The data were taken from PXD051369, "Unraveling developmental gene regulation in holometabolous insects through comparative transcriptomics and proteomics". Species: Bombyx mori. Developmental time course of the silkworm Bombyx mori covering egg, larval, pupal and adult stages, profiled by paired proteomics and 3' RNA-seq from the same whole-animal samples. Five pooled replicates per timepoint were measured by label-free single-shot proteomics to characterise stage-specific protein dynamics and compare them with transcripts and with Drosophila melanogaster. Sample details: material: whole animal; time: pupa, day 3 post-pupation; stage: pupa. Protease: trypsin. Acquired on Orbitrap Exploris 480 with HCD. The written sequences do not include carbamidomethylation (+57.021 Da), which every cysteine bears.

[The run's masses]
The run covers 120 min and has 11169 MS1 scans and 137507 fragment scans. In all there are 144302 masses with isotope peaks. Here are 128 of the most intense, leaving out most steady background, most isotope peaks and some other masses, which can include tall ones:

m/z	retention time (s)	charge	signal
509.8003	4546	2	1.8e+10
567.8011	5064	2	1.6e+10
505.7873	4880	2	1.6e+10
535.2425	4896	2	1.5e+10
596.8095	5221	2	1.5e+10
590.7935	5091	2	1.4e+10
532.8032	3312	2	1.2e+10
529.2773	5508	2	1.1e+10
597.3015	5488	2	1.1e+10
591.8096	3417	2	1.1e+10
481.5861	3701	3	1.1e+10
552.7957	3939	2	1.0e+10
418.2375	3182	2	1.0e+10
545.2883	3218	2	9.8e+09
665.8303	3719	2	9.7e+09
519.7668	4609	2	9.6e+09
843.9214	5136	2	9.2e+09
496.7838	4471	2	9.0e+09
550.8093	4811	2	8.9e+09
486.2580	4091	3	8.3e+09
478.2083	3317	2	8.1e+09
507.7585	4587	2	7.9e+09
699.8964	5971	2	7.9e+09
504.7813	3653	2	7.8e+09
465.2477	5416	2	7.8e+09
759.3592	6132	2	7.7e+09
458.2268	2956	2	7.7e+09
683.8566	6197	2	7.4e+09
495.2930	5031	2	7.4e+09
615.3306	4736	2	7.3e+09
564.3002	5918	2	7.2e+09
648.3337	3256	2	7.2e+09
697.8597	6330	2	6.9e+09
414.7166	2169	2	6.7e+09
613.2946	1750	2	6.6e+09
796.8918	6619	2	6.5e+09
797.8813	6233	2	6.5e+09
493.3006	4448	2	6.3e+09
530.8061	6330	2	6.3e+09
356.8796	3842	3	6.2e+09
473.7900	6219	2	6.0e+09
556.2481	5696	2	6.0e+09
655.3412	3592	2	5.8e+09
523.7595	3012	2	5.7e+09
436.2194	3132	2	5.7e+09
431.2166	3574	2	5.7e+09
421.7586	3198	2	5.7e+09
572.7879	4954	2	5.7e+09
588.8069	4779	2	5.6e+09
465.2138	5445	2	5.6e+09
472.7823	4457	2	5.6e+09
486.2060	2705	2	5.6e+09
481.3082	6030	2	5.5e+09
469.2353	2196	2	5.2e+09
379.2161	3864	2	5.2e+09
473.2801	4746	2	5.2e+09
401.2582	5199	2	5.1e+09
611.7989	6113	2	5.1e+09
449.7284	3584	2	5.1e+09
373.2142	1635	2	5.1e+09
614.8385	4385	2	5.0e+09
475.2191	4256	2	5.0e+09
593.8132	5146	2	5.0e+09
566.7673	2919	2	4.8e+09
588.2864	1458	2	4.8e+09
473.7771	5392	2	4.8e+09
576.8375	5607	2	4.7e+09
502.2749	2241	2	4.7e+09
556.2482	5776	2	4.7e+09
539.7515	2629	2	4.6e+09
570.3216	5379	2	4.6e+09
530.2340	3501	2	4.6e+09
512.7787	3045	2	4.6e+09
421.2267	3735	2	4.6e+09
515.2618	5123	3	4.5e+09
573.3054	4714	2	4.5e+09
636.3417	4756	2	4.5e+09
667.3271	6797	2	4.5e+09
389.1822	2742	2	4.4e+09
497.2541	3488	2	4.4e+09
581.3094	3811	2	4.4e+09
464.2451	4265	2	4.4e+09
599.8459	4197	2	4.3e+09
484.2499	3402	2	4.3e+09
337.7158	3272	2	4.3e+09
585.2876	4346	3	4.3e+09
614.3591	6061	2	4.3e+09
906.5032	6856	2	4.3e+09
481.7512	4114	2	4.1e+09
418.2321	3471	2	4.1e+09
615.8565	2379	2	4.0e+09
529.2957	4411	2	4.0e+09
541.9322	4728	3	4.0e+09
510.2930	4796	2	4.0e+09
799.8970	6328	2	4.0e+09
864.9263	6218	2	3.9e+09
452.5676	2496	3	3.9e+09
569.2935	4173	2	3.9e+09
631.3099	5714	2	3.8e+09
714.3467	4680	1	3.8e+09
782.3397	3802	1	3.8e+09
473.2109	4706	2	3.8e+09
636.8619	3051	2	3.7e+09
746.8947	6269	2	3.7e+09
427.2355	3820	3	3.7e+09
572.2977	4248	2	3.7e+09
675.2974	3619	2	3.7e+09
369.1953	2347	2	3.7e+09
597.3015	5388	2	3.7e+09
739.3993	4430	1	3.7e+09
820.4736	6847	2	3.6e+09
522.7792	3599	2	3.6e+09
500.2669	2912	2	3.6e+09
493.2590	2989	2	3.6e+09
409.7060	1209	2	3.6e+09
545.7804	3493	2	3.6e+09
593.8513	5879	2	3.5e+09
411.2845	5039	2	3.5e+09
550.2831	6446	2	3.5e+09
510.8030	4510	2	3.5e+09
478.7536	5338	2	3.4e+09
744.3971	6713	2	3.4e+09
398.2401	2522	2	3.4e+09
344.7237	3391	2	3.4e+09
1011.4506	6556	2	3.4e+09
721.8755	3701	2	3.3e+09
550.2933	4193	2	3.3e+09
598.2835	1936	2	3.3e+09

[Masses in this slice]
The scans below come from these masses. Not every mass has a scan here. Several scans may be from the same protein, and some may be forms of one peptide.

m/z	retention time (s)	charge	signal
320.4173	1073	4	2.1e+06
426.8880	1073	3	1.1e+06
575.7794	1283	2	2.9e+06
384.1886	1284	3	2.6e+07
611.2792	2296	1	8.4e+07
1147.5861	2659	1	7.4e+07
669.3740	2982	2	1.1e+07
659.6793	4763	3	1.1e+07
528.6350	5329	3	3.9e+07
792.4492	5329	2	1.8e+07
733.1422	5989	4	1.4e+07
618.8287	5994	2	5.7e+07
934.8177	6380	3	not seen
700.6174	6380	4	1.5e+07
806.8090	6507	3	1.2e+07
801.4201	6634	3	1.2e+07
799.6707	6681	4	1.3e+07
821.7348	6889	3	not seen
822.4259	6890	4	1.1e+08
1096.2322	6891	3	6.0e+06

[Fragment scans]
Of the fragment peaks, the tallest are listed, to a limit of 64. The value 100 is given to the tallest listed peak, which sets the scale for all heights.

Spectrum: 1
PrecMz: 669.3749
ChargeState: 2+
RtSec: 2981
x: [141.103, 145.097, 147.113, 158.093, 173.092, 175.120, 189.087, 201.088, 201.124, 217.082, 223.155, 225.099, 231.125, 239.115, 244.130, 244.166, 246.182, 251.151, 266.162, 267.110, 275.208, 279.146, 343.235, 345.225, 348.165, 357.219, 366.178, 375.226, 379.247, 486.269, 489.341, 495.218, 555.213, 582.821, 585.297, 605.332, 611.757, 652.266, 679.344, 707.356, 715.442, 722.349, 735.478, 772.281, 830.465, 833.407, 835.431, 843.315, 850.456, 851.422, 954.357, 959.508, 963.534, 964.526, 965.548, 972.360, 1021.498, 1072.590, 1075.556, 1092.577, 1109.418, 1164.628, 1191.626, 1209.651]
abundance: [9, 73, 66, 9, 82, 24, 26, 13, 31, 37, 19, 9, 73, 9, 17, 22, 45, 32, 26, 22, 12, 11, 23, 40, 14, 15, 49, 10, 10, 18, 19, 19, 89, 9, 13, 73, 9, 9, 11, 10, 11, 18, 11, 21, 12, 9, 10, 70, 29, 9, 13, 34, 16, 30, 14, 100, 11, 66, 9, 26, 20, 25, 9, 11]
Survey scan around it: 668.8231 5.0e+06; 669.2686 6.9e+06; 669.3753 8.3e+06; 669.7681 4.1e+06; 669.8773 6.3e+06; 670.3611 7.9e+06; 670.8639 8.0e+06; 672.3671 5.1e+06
Fragment matches: y1 at 147.113, y2 at 246.182, y3 at 375.226, y6 at 715.442, y7 at 830.465, y8 at 959.508, y9 at 1072.590, y10 at 1209.651, y10 2+ at 605.332, b2 at 266.162, b3 at 379.247, b7 at 850.456, b8 at 963.534, b9 at 1092.577, b10 at 1191.626, y3-H2O at 357.219, b7-NH3 at 833.407, b9-NH3 at 1075.556, internal HLED at 495.218
Match: KHLEDLNIEVK
ID confidence: confident
Looks chimeric with: TAAENDFVTLKK (2+, m/z 668.86): b2 at 173.092, b3 at 244.130, y2 at 275.208, y4 at 489.341, y6 at 735.478, y10 at 1164.628

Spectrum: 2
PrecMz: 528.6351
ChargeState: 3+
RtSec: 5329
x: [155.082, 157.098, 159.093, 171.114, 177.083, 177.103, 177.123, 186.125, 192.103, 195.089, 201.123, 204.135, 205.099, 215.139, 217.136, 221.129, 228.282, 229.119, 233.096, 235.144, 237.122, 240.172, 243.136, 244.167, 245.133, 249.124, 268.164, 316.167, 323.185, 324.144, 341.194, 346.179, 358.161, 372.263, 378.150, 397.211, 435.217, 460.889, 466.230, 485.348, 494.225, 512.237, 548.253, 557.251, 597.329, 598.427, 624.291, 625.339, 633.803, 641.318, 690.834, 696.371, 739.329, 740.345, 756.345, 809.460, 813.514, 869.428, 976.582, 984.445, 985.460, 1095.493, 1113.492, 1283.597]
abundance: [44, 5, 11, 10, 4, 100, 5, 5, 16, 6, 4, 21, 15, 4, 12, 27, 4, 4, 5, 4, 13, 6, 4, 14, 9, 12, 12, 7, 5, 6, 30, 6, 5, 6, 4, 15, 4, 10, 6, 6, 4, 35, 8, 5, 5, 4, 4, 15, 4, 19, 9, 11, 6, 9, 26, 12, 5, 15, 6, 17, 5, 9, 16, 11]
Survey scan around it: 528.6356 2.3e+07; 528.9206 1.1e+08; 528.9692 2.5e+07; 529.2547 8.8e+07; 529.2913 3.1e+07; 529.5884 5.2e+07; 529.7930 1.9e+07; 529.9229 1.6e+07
Fragment matches: y2 at 244.167, y3 at 372.263, y4 at 485.348, y5 at 598.427, y7 at 813.514, y8 at 976.582, b3-H2O at 378.150, a2 at 237.122
Match: YTMLVYNTLLKPK
ID confidence: fairly confident

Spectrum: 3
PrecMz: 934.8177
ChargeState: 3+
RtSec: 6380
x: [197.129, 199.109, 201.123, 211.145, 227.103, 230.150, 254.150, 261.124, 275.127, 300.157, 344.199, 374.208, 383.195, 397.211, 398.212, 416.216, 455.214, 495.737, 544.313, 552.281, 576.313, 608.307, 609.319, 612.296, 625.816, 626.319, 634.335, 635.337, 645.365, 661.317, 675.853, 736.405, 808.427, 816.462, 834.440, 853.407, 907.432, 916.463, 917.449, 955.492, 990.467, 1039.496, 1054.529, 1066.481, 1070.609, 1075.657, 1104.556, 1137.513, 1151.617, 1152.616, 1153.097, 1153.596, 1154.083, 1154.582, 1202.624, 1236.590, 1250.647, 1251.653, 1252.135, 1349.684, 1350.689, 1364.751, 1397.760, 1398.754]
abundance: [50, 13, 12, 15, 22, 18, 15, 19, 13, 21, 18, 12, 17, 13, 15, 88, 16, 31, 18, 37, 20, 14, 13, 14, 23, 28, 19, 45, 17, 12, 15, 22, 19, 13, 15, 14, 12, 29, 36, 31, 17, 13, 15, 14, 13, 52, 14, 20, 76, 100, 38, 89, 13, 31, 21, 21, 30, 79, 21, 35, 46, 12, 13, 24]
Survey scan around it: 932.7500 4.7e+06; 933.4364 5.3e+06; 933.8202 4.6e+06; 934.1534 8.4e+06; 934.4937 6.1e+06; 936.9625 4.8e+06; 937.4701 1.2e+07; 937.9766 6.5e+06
Fragment matches: y4 at 416.216, y5 at 544.313, y6 at 645.365, y7 at 808.427, y8 at 955.492, y10 at 1151.617, y10 2+ at 576.313, y12 at 1397.760, y20 2+ at 1153.097, y21 2+ at 1202.624, y22 3+ at 834.440, b3 at 300.157, b4 at 397.211, y4-H2O at 398.212, internal PVG at 254.150, internal FVP at 344.199, internal PVGE at 383.195, internal PVFYTK at 736.405, y10 isotope at 1152.616, y20 2+ isotope at 1153.596, y12 isotope at 1398.754
Match: ADLPVGEN(+0.98)LQDHLFVPVFYTKPGDK selected as M+2
ID confidence: leaning
Not ruled out: ADLPVGENLQ(+0.98)DHLFVPVFYTKPGDK selected as M+2 [doubtful]

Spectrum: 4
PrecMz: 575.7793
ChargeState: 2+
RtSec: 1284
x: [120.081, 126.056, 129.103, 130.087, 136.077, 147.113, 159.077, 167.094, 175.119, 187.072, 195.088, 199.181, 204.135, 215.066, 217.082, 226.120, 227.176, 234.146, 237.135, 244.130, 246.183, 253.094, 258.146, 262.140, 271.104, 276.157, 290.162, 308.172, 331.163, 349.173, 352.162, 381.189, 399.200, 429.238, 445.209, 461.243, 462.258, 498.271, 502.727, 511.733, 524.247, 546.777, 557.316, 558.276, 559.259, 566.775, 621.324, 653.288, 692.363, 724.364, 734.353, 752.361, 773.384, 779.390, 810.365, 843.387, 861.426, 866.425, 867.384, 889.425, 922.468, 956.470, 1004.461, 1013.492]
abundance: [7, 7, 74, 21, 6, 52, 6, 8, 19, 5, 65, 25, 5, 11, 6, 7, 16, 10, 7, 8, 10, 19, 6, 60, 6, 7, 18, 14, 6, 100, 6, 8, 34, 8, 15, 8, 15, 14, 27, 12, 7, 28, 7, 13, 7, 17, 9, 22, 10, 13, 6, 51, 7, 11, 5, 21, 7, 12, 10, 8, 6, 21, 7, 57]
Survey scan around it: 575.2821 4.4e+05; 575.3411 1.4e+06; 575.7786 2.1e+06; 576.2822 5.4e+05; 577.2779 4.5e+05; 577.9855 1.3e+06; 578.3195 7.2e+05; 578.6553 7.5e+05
Fragment matches: y1 at 147.113, y2 at 262.140, y3 at 399.200, y4 at 498.271, y7 at 843.387, y8 at 956.470, y9 at 1013.492, b2 at 195.088, b3 at 308.172, b5 at 524.247, b6 at 653.288, b7 at 752.361, b8 at 889.425, b8 2+ at 445.209, b9 2+ at 502.727, y1-H2O at 129.103, y1-NH3 at 130.087, y2-H2O at 244.130, y3-H2O at 381.189, b3-H2O at 290.162, b7-H2O at 734.353, a2 at 167.094, a7 at 724.364, a8 at 861.426, prec-H2O 2+ at 566.775, internal SE at 217.082, internal VH at 237.135, internal HD at 253.094, internal GLS at 258.146, internal VHD at 352.162
Match: HGLSEEVHDK
ID confidence: confident

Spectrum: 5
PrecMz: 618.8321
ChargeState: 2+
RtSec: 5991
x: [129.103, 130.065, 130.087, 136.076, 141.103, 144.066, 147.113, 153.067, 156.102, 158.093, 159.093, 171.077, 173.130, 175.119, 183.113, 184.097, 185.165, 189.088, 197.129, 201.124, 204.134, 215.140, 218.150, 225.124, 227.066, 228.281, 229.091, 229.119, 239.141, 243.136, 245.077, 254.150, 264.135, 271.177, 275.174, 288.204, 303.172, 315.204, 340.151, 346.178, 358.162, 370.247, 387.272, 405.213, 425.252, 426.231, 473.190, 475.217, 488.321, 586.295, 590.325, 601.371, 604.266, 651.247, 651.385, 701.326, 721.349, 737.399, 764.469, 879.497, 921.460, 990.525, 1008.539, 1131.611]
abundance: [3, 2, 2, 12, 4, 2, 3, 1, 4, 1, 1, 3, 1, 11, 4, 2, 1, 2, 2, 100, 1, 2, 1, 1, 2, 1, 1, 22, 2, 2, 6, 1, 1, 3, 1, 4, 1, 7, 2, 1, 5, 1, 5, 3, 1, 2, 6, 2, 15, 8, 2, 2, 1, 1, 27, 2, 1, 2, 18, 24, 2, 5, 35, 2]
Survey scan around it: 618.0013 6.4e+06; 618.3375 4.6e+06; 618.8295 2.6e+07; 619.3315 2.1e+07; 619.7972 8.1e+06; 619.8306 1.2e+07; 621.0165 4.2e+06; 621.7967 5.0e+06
Fragment matches: y1 at 175.119, y2 at 288.204, y3 at 387.272, y4 at 488.321, y5 at 651.385, y6 at 764.469, y7 at 879.497, y8 at 1008.539, b2 at 229.119, b3 at 358.162, b4 at 473.190, y1-NH3 at 158.093, y2-NH3 at 271.177, y3-NH3 at 370.247, y8-H2O at 990.525, b3-H2O at 340.151, a2 at 201.124, internal IE-CO at 215.140, internal IE-H2O at 225.124, internal ED-H2O at 227.066, internal IE at 243.136, internal ED at 245.077, imm(Y) at 136.076
Match: DIEDLYTVIR
ID confidence: fairly confident

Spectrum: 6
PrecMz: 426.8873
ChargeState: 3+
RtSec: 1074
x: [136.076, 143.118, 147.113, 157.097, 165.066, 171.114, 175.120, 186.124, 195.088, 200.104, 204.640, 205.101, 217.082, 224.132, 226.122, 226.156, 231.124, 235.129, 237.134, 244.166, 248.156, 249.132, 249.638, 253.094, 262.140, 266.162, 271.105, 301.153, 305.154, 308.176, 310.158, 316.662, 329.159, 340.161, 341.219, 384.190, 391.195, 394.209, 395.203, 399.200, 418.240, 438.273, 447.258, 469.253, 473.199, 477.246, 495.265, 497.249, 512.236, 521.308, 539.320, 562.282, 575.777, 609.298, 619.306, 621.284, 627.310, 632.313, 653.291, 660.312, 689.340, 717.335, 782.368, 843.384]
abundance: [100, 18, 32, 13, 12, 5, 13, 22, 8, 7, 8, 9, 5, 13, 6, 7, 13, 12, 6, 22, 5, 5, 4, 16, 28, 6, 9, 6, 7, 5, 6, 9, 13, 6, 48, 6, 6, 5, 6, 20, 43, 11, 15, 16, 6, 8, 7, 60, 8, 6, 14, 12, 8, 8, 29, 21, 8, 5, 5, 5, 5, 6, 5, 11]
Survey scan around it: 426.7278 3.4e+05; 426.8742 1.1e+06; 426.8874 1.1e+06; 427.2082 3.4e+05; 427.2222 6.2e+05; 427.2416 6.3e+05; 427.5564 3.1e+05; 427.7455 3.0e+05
Against scan 4, this peptide measures about 128.10 Da heavier. The peaks in common include that scan's y1, y2, y3 and y7.
Fragment matches: y1 at 147.113, y2 at 262.140, y3 at 399.200, y3 2+ at 200.104, y4 2+ at 249.638, y5 at 627.310, y7 at 843.384, y10 2+ at 575.777, y10 3+ at 384.190, b2 at 266.162, b7 2+ at 391.195, y5-H2O at 609.298, y5-H2O 2+ at 305.154, b2-NH3 at 249.132
Match: KHGLSEEVHDK
ID confidence: confident

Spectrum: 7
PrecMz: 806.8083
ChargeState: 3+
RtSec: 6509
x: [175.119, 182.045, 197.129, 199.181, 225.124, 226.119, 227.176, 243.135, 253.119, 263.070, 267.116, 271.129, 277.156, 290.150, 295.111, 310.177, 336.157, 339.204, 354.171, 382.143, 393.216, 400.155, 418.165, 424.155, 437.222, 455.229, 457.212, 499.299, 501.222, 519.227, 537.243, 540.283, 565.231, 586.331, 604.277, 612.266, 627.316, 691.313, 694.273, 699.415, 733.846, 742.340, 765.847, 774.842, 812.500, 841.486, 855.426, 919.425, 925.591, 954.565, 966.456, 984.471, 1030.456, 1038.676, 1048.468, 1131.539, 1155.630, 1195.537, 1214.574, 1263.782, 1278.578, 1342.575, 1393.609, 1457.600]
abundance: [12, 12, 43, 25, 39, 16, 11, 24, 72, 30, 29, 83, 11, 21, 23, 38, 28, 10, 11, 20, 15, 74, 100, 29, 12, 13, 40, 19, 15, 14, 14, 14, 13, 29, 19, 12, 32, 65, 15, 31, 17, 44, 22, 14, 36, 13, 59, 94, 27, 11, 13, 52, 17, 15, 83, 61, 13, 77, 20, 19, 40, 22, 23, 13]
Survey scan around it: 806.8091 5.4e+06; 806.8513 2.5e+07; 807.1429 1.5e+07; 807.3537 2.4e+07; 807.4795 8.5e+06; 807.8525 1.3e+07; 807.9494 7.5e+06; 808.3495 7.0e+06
Fragment matches: y1 at 175.119, y5 at 499.299, y6 at 586.331, y7 at 699.415, y8 at 812.500, y9 at 925.591, y10 at 1038.676, y12 at 1263.782, b9 at 841.486, b10 at 954.565, b12 at 1155.630, b3-H2O at 339.204
Match: KEVVVSAGAINSPQLLLLSGIGPR
ID confidence: fairly confident

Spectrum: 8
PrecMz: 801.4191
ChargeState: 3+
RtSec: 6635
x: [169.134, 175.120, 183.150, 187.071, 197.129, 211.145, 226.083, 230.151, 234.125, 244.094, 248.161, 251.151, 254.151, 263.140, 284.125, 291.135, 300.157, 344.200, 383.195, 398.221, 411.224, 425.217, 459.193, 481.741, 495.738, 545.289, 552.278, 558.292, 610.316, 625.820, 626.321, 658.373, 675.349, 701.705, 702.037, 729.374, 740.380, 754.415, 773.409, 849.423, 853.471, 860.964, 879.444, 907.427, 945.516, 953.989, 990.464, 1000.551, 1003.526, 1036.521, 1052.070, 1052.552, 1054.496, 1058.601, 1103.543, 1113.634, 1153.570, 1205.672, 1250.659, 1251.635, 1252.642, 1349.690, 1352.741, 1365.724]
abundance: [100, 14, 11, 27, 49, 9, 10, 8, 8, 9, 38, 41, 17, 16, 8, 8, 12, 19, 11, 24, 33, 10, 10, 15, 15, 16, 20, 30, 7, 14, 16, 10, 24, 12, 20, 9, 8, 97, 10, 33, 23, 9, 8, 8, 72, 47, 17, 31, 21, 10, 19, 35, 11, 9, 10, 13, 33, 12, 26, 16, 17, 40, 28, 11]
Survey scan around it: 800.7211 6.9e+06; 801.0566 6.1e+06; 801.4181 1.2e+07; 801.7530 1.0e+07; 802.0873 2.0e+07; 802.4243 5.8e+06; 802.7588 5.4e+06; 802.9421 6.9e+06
Fragment matches: y2 at 248.161, y3 at 411.224, y4 at 558.292, y6 at 754.415, y8 at 1000.551, y9 at 1113.634, y11 at 1365.724, y14 2+ at 860.964, y16 2+ at 953.989, y17 2+ at 1003.526, y18 3+ at 701.705, b2 at 187.071, b3 at 300.157, y2-H2O at 230.151, internal PVG at 254.151, internal FVP at 344.200, internal PVGE at 383.195, internal HLF at 398.221, y18 3+ isotope at 702.037
Match: ADLPVGENLQDHLFVPVFYTK
ID confidence: confident

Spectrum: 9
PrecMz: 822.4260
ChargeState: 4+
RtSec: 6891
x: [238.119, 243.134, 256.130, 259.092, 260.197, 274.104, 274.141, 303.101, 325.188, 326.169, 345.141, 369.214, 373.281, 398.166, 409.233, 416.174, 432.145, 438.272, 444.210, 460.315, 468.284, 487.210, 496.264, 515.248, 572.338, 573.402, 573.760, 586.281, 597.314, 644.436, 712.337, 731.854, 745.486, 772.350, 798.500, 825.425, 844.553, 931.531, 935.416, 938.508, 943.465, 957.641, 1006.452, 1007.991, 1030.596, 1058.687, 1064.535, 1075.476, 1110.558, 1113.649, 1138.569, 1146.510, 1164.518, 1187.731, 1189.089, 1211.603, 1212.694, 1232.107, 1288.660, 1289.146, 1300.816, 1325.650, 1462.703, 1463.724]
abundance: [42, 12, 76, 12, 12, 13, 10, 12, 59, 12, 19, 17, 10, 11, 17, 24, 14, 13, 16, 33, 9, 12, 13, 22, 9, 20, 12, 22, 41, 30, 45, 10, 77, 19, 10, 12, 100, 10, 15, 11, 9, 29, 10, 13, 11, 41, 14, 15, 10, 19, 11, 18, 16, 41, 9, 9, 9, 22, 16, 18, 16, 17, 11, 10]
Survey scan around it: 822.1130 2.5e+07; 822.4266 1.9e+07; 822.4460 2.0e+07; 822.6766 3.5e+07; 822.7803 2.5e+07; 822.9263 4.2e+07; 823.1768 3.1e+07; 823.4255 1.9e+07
Fragment matches: y3 at 409.233, y4 at 496.264, y5 at 597.314, y6 at 712.337, y6 3+ at 238.119, y7 at 825.425, y8 at 938.508, y10 at 1110.558, y11 at 1211.603, y12 at 1325.650, y13 at 1462.703, y13 2+ at 731.854, y16 2+ at 943.465, y17 2+ at 1007.991, y18 2+ at 1064.535, y21 2+ at 1232.107, y22 2+ at 1288.660, b3 at 274.141, b3-H2O at 256.130, b4-H2O at 369.214, internal TGD at 274.104, internal LPN at 325.188, internal LPNI at 438.272
Match: ATTLPNIISTFIEYFLHNTGDLIDTSPHR
ID confidence: confident

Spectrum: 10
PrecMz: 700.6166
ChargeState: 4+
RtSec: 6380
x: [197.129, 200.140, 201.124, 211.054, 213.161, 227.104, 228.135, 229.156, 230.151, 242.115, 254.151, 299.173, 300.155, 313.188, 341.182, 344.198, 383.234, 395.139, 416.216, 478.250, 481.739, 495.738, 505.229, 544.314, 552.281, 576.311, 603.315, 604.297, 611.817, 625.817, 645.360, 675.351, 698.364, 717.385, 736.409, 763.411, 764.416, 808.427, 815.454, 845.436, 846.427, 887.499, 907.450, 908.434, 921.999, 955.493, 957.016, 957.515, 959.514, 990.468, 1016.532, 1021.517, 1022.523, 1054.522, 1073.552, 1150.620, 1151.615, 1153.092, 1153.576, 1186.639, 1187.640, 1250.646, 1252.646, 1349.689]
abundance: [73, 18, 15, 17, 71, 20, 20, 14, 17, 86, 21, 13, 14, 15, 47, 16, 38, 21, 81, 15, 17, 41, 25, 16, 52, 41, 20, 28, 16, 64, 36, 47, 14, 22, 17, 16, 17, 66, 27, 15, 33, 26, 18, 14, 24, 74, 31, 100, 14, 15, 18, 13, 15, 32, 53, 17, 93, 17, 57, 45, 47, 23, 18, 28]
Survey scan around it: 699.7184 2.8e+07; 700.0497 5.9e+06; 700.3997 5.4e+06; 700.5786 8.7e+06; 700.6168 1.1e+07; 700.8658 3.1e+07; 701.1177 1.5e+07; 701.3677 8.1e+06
Against scan 8, this peptide measures about 397.20 Da heavier. Recurring here: scan 8's b3. Shifted by that mass: that scan's y2 to 645.360 (y6 here), y3 to 808.427 (y7 here), y4 to 955.493 (y8 here), y6 to 1151.615 (y10 here).
Fragment matches: y4 at 416.216, y5 at 544.314, y6 at 645.360, y7 at 808.427, y8 at 955.493, y8 2+ at 478.250, y10 at 1151.615, y10 2+ at 576.311, y22 2+ at 1250.646, b3 at 300.155, y14-H2O 2+ at 815.454, internal PVG at 254.151, internal FVP at 344.198, internal PVFYTK at 736.409
Match: ADLPVGENLQDHLFVPVFYTKPGDK
ID confidence: fairly confident
Looks chimeric with: LVLGGLEIVGDDAK (2+, m/z 699.90): b2 at 213.161, y5 at 505.229, y6 at 604.297, y7 at 717.385, y8 at 846.427, y9 at 959.514, y10 at 1016.532, y11 at 1073.552, y12 at 1186.639

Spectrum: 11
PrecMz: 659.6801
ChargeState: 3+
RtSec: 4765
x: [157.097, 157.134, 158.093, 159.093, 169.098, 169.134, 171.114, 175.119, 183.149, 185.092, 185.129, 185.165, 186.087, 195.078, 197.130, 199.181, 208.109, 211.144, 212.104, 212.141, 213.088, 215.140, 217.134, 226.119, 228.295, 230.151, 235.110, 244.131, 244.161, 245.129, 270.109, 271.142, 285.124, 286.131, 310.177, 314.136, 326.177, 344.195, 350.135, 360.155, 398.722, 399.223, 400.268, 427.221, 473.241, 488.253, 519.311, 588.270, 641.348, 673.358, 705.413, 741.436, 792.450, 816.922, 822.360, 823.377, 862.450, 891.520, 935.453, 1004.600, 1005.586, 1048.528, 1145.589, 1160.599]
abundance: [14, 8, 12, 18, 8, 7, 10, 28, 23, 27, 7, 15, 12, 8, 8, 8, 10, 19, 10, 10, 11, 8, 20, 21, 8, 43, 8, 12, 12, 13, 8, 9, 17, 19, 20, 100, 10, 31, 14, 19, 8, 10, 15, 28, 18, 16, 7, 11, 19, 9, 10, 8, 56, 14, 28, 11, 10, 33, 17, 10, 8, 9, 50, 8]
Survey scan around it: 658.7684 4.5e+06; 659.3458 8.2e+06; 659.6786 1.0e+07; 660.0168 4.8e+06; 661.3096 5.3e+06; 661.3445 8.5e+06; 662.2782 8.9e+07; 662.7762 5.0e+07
Fragment matches: y2 at 310.177, y3 at 473.241, y4 at 588.270, y6 at 822.360, y7 at 935.453, y8 at 1048.528, y9 at 1145.589, y13 2+ at 816.922, b2 at 230.151, b3 at 344.195, b2-H2O at 212.141, internal YAD at 350.135, internal PFD at 360.155, internal PFDK at 488.253, internal PLLYAD at 673.358
Match: TKNPFDKPLLYADYYK selected as M+1
ID confidence: confident

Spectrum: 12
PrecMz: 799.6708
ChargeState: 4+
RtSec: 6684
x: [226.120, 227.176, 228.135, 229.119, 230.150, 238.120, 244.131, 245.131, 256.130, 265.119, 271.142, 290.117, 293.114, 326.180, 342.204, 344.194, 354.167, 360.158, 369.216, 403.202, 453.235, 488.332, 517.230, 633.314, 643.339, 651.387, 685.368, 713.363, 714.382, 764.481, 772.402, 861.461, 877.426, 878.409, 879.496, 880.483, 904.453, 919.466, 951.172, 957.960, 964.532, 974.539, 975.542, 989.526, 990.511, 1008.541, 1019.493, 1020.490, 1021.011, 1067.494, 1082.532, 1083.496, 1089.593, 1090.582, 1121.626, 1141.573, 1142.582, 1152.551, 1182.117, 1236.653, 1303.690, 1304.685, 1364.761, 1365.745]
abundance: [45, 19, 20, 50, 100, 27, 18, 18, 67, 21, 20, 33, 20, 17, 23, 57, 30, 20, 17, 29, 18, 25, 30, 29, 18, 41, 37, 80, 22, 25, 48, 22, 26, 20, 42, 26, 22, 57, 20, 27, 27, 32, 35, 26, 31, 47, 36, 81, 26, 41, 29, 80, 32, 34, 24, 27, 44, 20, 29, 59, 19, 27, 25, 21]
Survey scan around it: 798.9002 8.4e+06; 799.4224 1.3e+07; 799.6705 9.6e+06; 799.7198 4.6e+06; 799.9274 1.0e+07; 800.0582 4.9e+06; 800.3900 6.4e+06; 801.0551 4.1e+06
Fragment matches: y5 at 651.387, y6 at 764.481, y7 at 879.496, y8 at 1008.541, y9 at 1121.626, y10 at 1236.653, y11 at 1364.761, y19 2+ at 1182.117, y21 2+ at 1303.690, b2 at 230.150, b3 at 344.194, b19 3+ at 772.402, b3-H2O at 326.180, internal PFD at 360.158
Match: TKNPFDKPLLYADYYKDIEDLYTVIR selected as M+2
ID confidence: fairly confident

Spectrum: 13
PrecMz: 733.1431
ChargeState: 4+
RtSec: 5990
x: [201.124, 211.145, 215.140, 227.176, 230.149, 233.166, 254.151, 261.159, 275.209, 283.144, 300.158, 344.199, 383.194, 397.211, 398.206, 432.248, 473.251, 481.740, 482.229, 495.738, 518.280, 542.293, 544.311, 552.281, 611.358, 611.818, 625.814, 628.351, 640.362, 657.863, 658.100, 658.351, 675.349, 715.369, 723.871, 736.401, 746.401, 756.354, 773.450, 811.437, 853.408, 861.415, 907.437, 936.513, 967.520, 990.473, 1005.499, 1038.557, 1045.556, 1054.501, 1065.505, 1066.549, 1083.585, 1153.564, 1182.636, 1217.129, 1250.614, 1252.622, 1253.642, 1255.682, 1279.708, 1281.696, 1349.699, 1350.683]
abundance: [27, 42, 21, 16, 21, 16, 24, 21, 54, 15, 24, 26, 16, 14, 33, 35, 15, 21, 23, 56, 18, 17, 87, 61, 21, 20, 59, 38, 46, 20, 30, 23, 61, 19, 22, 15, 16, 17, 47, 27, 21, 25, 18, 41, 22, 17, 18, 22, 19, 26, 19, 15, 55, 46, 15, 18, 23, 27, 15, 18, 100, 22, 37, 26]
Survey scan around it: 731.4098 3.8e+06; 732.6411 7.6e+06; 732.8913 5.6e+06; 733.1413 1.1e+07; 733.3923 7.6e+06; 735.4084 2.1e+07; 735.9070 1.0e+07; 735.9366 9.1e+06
Fragment matches: y2 at 275.209, y5 at 544.311, y7 at 773.450, y8 at 936.513, y9 at 1083.585, y9 2+ at 542.293, y10 at 1182.636, y11 at 1279.708, y11 2+ at 640.362, y21 3+ at 811.437, b3 at 300.158, b4 at 397.211, y9-NH3 at 1066.549, internal PVG at 254.151, internal FVP at 344.199, internal PVGE at 383.194, internal KPGD at 398.206, internal PVFYTK at 736.401
Match: ADLPVGENLQDHLFVPVFYTKPGDKK selected as M+2
ID confidence: fairly confident

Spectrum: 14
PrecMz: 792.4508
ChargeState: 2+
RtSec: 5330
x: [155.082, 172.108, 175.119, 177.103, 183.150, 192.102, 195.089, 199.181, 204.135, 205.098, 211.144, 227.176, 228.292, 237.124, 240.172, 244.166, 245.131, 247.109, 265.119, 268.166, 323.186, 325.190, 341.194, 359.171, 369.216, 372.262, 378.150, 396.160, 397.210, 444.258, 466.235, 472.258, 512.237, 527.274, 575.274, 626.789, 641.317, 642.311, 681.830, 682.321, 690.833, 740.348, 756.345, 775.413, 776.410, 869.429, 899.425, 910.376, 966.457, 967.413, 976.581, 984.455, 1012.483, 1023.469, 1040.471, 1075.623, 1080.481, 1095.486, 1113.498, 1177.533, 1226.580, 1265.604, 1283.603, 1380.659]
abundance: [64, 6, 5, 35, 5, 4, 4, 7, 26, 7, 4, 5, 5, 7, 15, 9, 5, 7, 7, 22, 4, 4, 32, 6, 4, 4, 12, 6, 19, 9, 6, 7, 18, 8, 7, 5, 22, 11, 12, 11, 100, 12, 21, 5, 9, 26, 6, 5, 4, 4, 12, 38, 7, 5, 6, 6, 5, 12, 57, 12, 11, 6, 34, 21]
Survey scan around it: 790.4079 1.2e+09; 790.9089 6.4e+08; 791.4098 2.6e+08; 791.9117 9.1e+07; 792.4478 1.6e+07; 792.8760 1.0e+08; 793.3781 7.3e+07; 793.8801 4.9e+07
Same neutral mass as scan 2, at another charge and at about the same time. The peaks in common include scan 2's y2, y3 and y8.
Fragment matches: y2 at 244.166, y3 at 372.262, y8 at 976.581, b2 at 265.119, b3 at 396.160, b2-H2O at 247.109, b3-H2O at 378.150, a2 at 237.124
Match: YTMLVYNTLLKPK
ID confidence: fairly confident
Looks chimeric with: GFPGIEDLDNWHGK (2+, m/z 792.88): y2 at 204.135, b2 at 205.098, y3 at 341.194, b4 at 359.171, b5 at 472.258, y4 at 527.274, y5 at 641.317, y6 at 756.345, y7 at 869.429, y8 at 984.455, y9 at 1113.498, y10 at 1226.580, y11 at 1283.603, y12 at 1380.659

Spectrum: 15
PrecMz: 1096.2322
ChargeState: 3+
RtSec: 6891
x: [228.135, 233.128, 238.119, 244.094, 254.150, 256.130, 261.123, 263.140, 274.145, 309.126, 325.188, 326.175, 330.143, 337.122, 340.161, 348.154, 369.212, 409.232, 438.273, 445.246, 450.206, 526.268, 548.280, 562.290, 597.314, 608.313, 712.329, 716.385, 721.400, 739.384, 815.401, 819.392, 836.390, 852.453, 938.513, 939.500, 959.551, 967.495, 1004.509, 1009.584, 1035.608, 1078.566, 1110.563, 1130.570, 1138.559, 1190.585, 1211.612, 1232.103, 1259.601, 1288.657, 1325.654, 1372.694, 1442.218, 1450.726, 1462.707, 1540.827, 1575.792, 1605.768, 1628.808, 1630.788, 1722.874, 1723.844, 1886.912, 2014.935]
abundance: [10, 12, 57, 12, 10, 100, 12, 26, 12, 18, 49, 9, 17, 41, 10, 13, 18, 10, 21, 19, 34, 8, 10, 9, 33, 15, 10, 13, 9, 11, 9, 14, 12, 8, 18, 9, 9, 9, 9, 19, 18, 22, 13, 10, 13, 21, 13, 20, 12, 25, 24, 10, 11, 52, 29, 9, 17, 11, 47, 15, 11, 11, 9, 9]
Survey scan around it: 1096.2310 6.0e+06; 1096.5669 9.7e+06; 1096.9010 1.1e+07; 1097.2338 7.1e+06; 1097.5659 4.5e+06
Same neutral mass as scan 9, in a different charge state and at about the same time. The peaks in common include scan 9's y6, y8, y10, y11, y12, y13, y21 2+ and y22 2+.
Fragment matches: y3 at 409.232, y5 at 597.314, y6 at 712.329, y8 at 938.513, y10 at 1110.563, y11 at 1211.612, y12 at 1325.654, y13 at 1462.707, y14 at 1575.792, y15 at 1722.874, y17 at 2014.935, y21 2+ at 1232.103, y22 2+ at 1288.657, y25 2+ at 1450.726, b3 at 274.145, y6-NH3 2+ at 348.154, y25-NH3 2+ at 1442.218, b3-H2O at 256.130, b4-H2O at 369.212, internal LPN at 325.188, internal LPNI at 438.273
Match: ATTLPNIISTFIEYFLHNTGDLIDTSPHR
ID confidence: confident

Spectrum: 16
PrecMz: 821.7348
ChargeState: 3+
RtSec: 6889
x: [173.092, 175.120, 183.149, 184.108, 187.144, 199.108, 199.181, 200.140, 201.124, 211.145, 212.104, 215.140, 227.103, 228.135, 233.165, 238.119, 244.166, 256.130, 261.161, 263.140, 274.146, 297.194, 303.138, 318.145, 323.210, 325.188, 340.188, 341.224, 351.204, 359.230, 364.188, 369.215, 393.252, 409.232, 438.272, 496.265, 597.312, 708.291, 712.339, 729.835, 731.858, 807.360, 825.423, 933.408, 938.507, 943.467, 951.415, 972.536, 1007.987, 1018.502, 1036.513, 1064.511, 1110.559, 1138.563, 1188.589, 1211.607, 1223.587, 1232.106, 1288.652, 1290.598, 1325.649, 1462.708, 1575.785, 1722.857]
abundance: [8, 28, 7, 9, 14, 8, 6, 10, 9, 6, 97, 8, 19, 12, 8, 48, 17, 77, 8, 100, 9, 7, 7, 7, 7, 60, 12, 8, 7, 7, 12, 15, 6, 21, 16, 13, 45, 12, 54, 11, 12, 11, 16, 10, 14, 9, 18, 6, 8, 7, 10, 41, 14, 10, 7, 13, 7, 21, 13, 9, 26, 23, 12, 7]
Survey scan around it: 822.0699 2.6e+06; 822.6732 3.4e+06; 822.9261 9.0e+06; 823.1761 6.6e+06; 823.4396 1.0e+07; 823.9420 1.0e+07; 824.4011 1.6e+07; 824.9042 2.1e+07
Against scan 15, the neutral mass is about 823.49 Da lighter. The peaks in common include that scan's y6, y8, y10, y11, y12, y13, y14 and y15.
Fragment matches: y1 at 175.120, y3 at 409.232, y4 at 496.265, y5 at 597.312, y6 at 712.339, y7 at 825.423, y8 at 938.507, y10 at 1110.559, y11 at 1211.607, y12 at 1325.649, y13 at 1462.708, y13 2+ at 731.858, y14 at 1575.785, y15 at 1722.857, y16 2+ at 943.467, y17 2+ at 1007.987, y20 2+ at 1188.589, b9 at 1138.563, y9-NH3 at 1036.513, b3-H2O at 318.145, prec 2+ at 1232.106
Match: STFIEYFLHNTGDLIDTSPHR
ID confidence: confident

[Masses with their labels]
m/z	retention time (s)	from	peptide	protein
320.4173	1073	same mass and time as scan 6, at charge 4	KHGLSEEVHDK	Glucose-methanol-choline oxidoreductase N-terminal domain-containing protein (A0A8R2R0S0)
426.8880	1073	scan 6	KHGLSEEVHDK	Glucose-methanol-choline oxidoreductase N-terminal domain-containing protein (A0A8R2R0S0)
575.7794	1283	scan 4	HGLSEEVHDK	Glucose-methanol-choline oxidoreductase N-terminal domain-containing protein (A0A8R2R0S0)
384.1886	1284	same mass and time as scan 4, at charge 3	HGLSEEVHDK	Glucose-methanol-choline oxidoreductase N-terminal domain-containing protein (A0A8R2R0S0)
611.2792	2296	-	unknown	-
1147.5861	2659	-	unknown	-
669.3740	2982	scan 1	KHLEDLNIEVK	Glucose-methanol-choline oxidoreductase N-terminal domain-containing protein (A0A8R2R0S0)
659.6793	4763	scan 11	TKNPFDKPLLYADYYK selected as M+1	Glucose-methanol-choline oxidoreductase N-terminal domain-containing protein (A0A8R2R0S0)
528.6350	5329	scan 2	YTMLVYNTLLKPK	Glucose-methanol-choline oxidoreductase N-terminal domain-containing protein (A0A8R2R0S0)
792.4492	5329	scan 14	YTMLVYNTLLKPK	Glucose-methanol-choline oxidoreductase N-terminal domain-containing protein (A0A8R2R0S0)
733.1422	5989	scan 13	ADLPVGENLQDHLFVPVFYTKPGDKK selected as M+2	Glucose-methanol-choline oxidoreductase N-terminal domain-containing protein (A0A8R2R0S0)
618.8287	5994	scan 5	DIEDLYTVIR	Glucose-methanol-choline oxidoreductase N-terminal domain-containing protein (A0A8R2R0S0)
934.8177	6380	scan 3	ADLPVGEN(+0.98)LQDHLFVPVFYTKPGDK selected as M+2 (uncertain)	Glucose-methanol-choline oxidoreductase N-terminal domain-containing protein (A0A8R2R0S0)
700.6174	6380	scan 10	ADLPVGENLQDHLFVPVFYTKPGDK	Glucose-methanol-choline oxidoreductase N-terminal domain-containing protein (A0A8R2R0S0)
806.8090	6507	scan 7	KEVVVSAGAINSPQLLLLSGIGPR	Glucose-methanol-choline oxidoreductase N-terminal domain-containing protein (A0A8R2R0S0)
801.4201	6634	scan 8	ADLPVGENLQDHLFVPVFYTK	Glucose-methanol-choline oxidoreductase N-terminal domain-containing protein (A0A8R2R0S0)
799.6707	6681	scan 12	TKNPFDKPLLYADYYKDIEDLYTVIR selected as M+2	Glucose-methanol-choline oxidoreductase N-terminal domain-containing protein (A0A8R2R0S0)
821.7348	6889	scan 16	STFIEYFLHNTGDLIDTSPHR	Glucose-methanol-choline oxidoreductase N-terminal domain-containing protein (A0A8R2R0S0)
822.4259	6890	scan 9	ATTLPNIISTFIEYFLHNTGDLIDTSPHR	Glucose-methanol-choline oxidoreductase N-terminal domain-containing protein (A0A8R2R0S0)
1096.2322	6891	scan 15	ATTLPNIISTFIEYFLHNTGDLIDTSPHR	Glucose-methanol-choline oxidoreductase N-terminal domain-containing protein (A0A8R2R0S0)

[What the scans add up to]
- Scans 1, 2, 3, 4, 5, 6, 7, 8, 9, 10, 11, 12, 13, 14, 15 and 16: 13 peptides of Glucose-methanol-choline oxidoreductase N-terminal domain-containing protein (101741674, A0A8R2R0S0). These scans cover residues 308-397, 434-444, 453-465 and 474-499 of its 624 residues.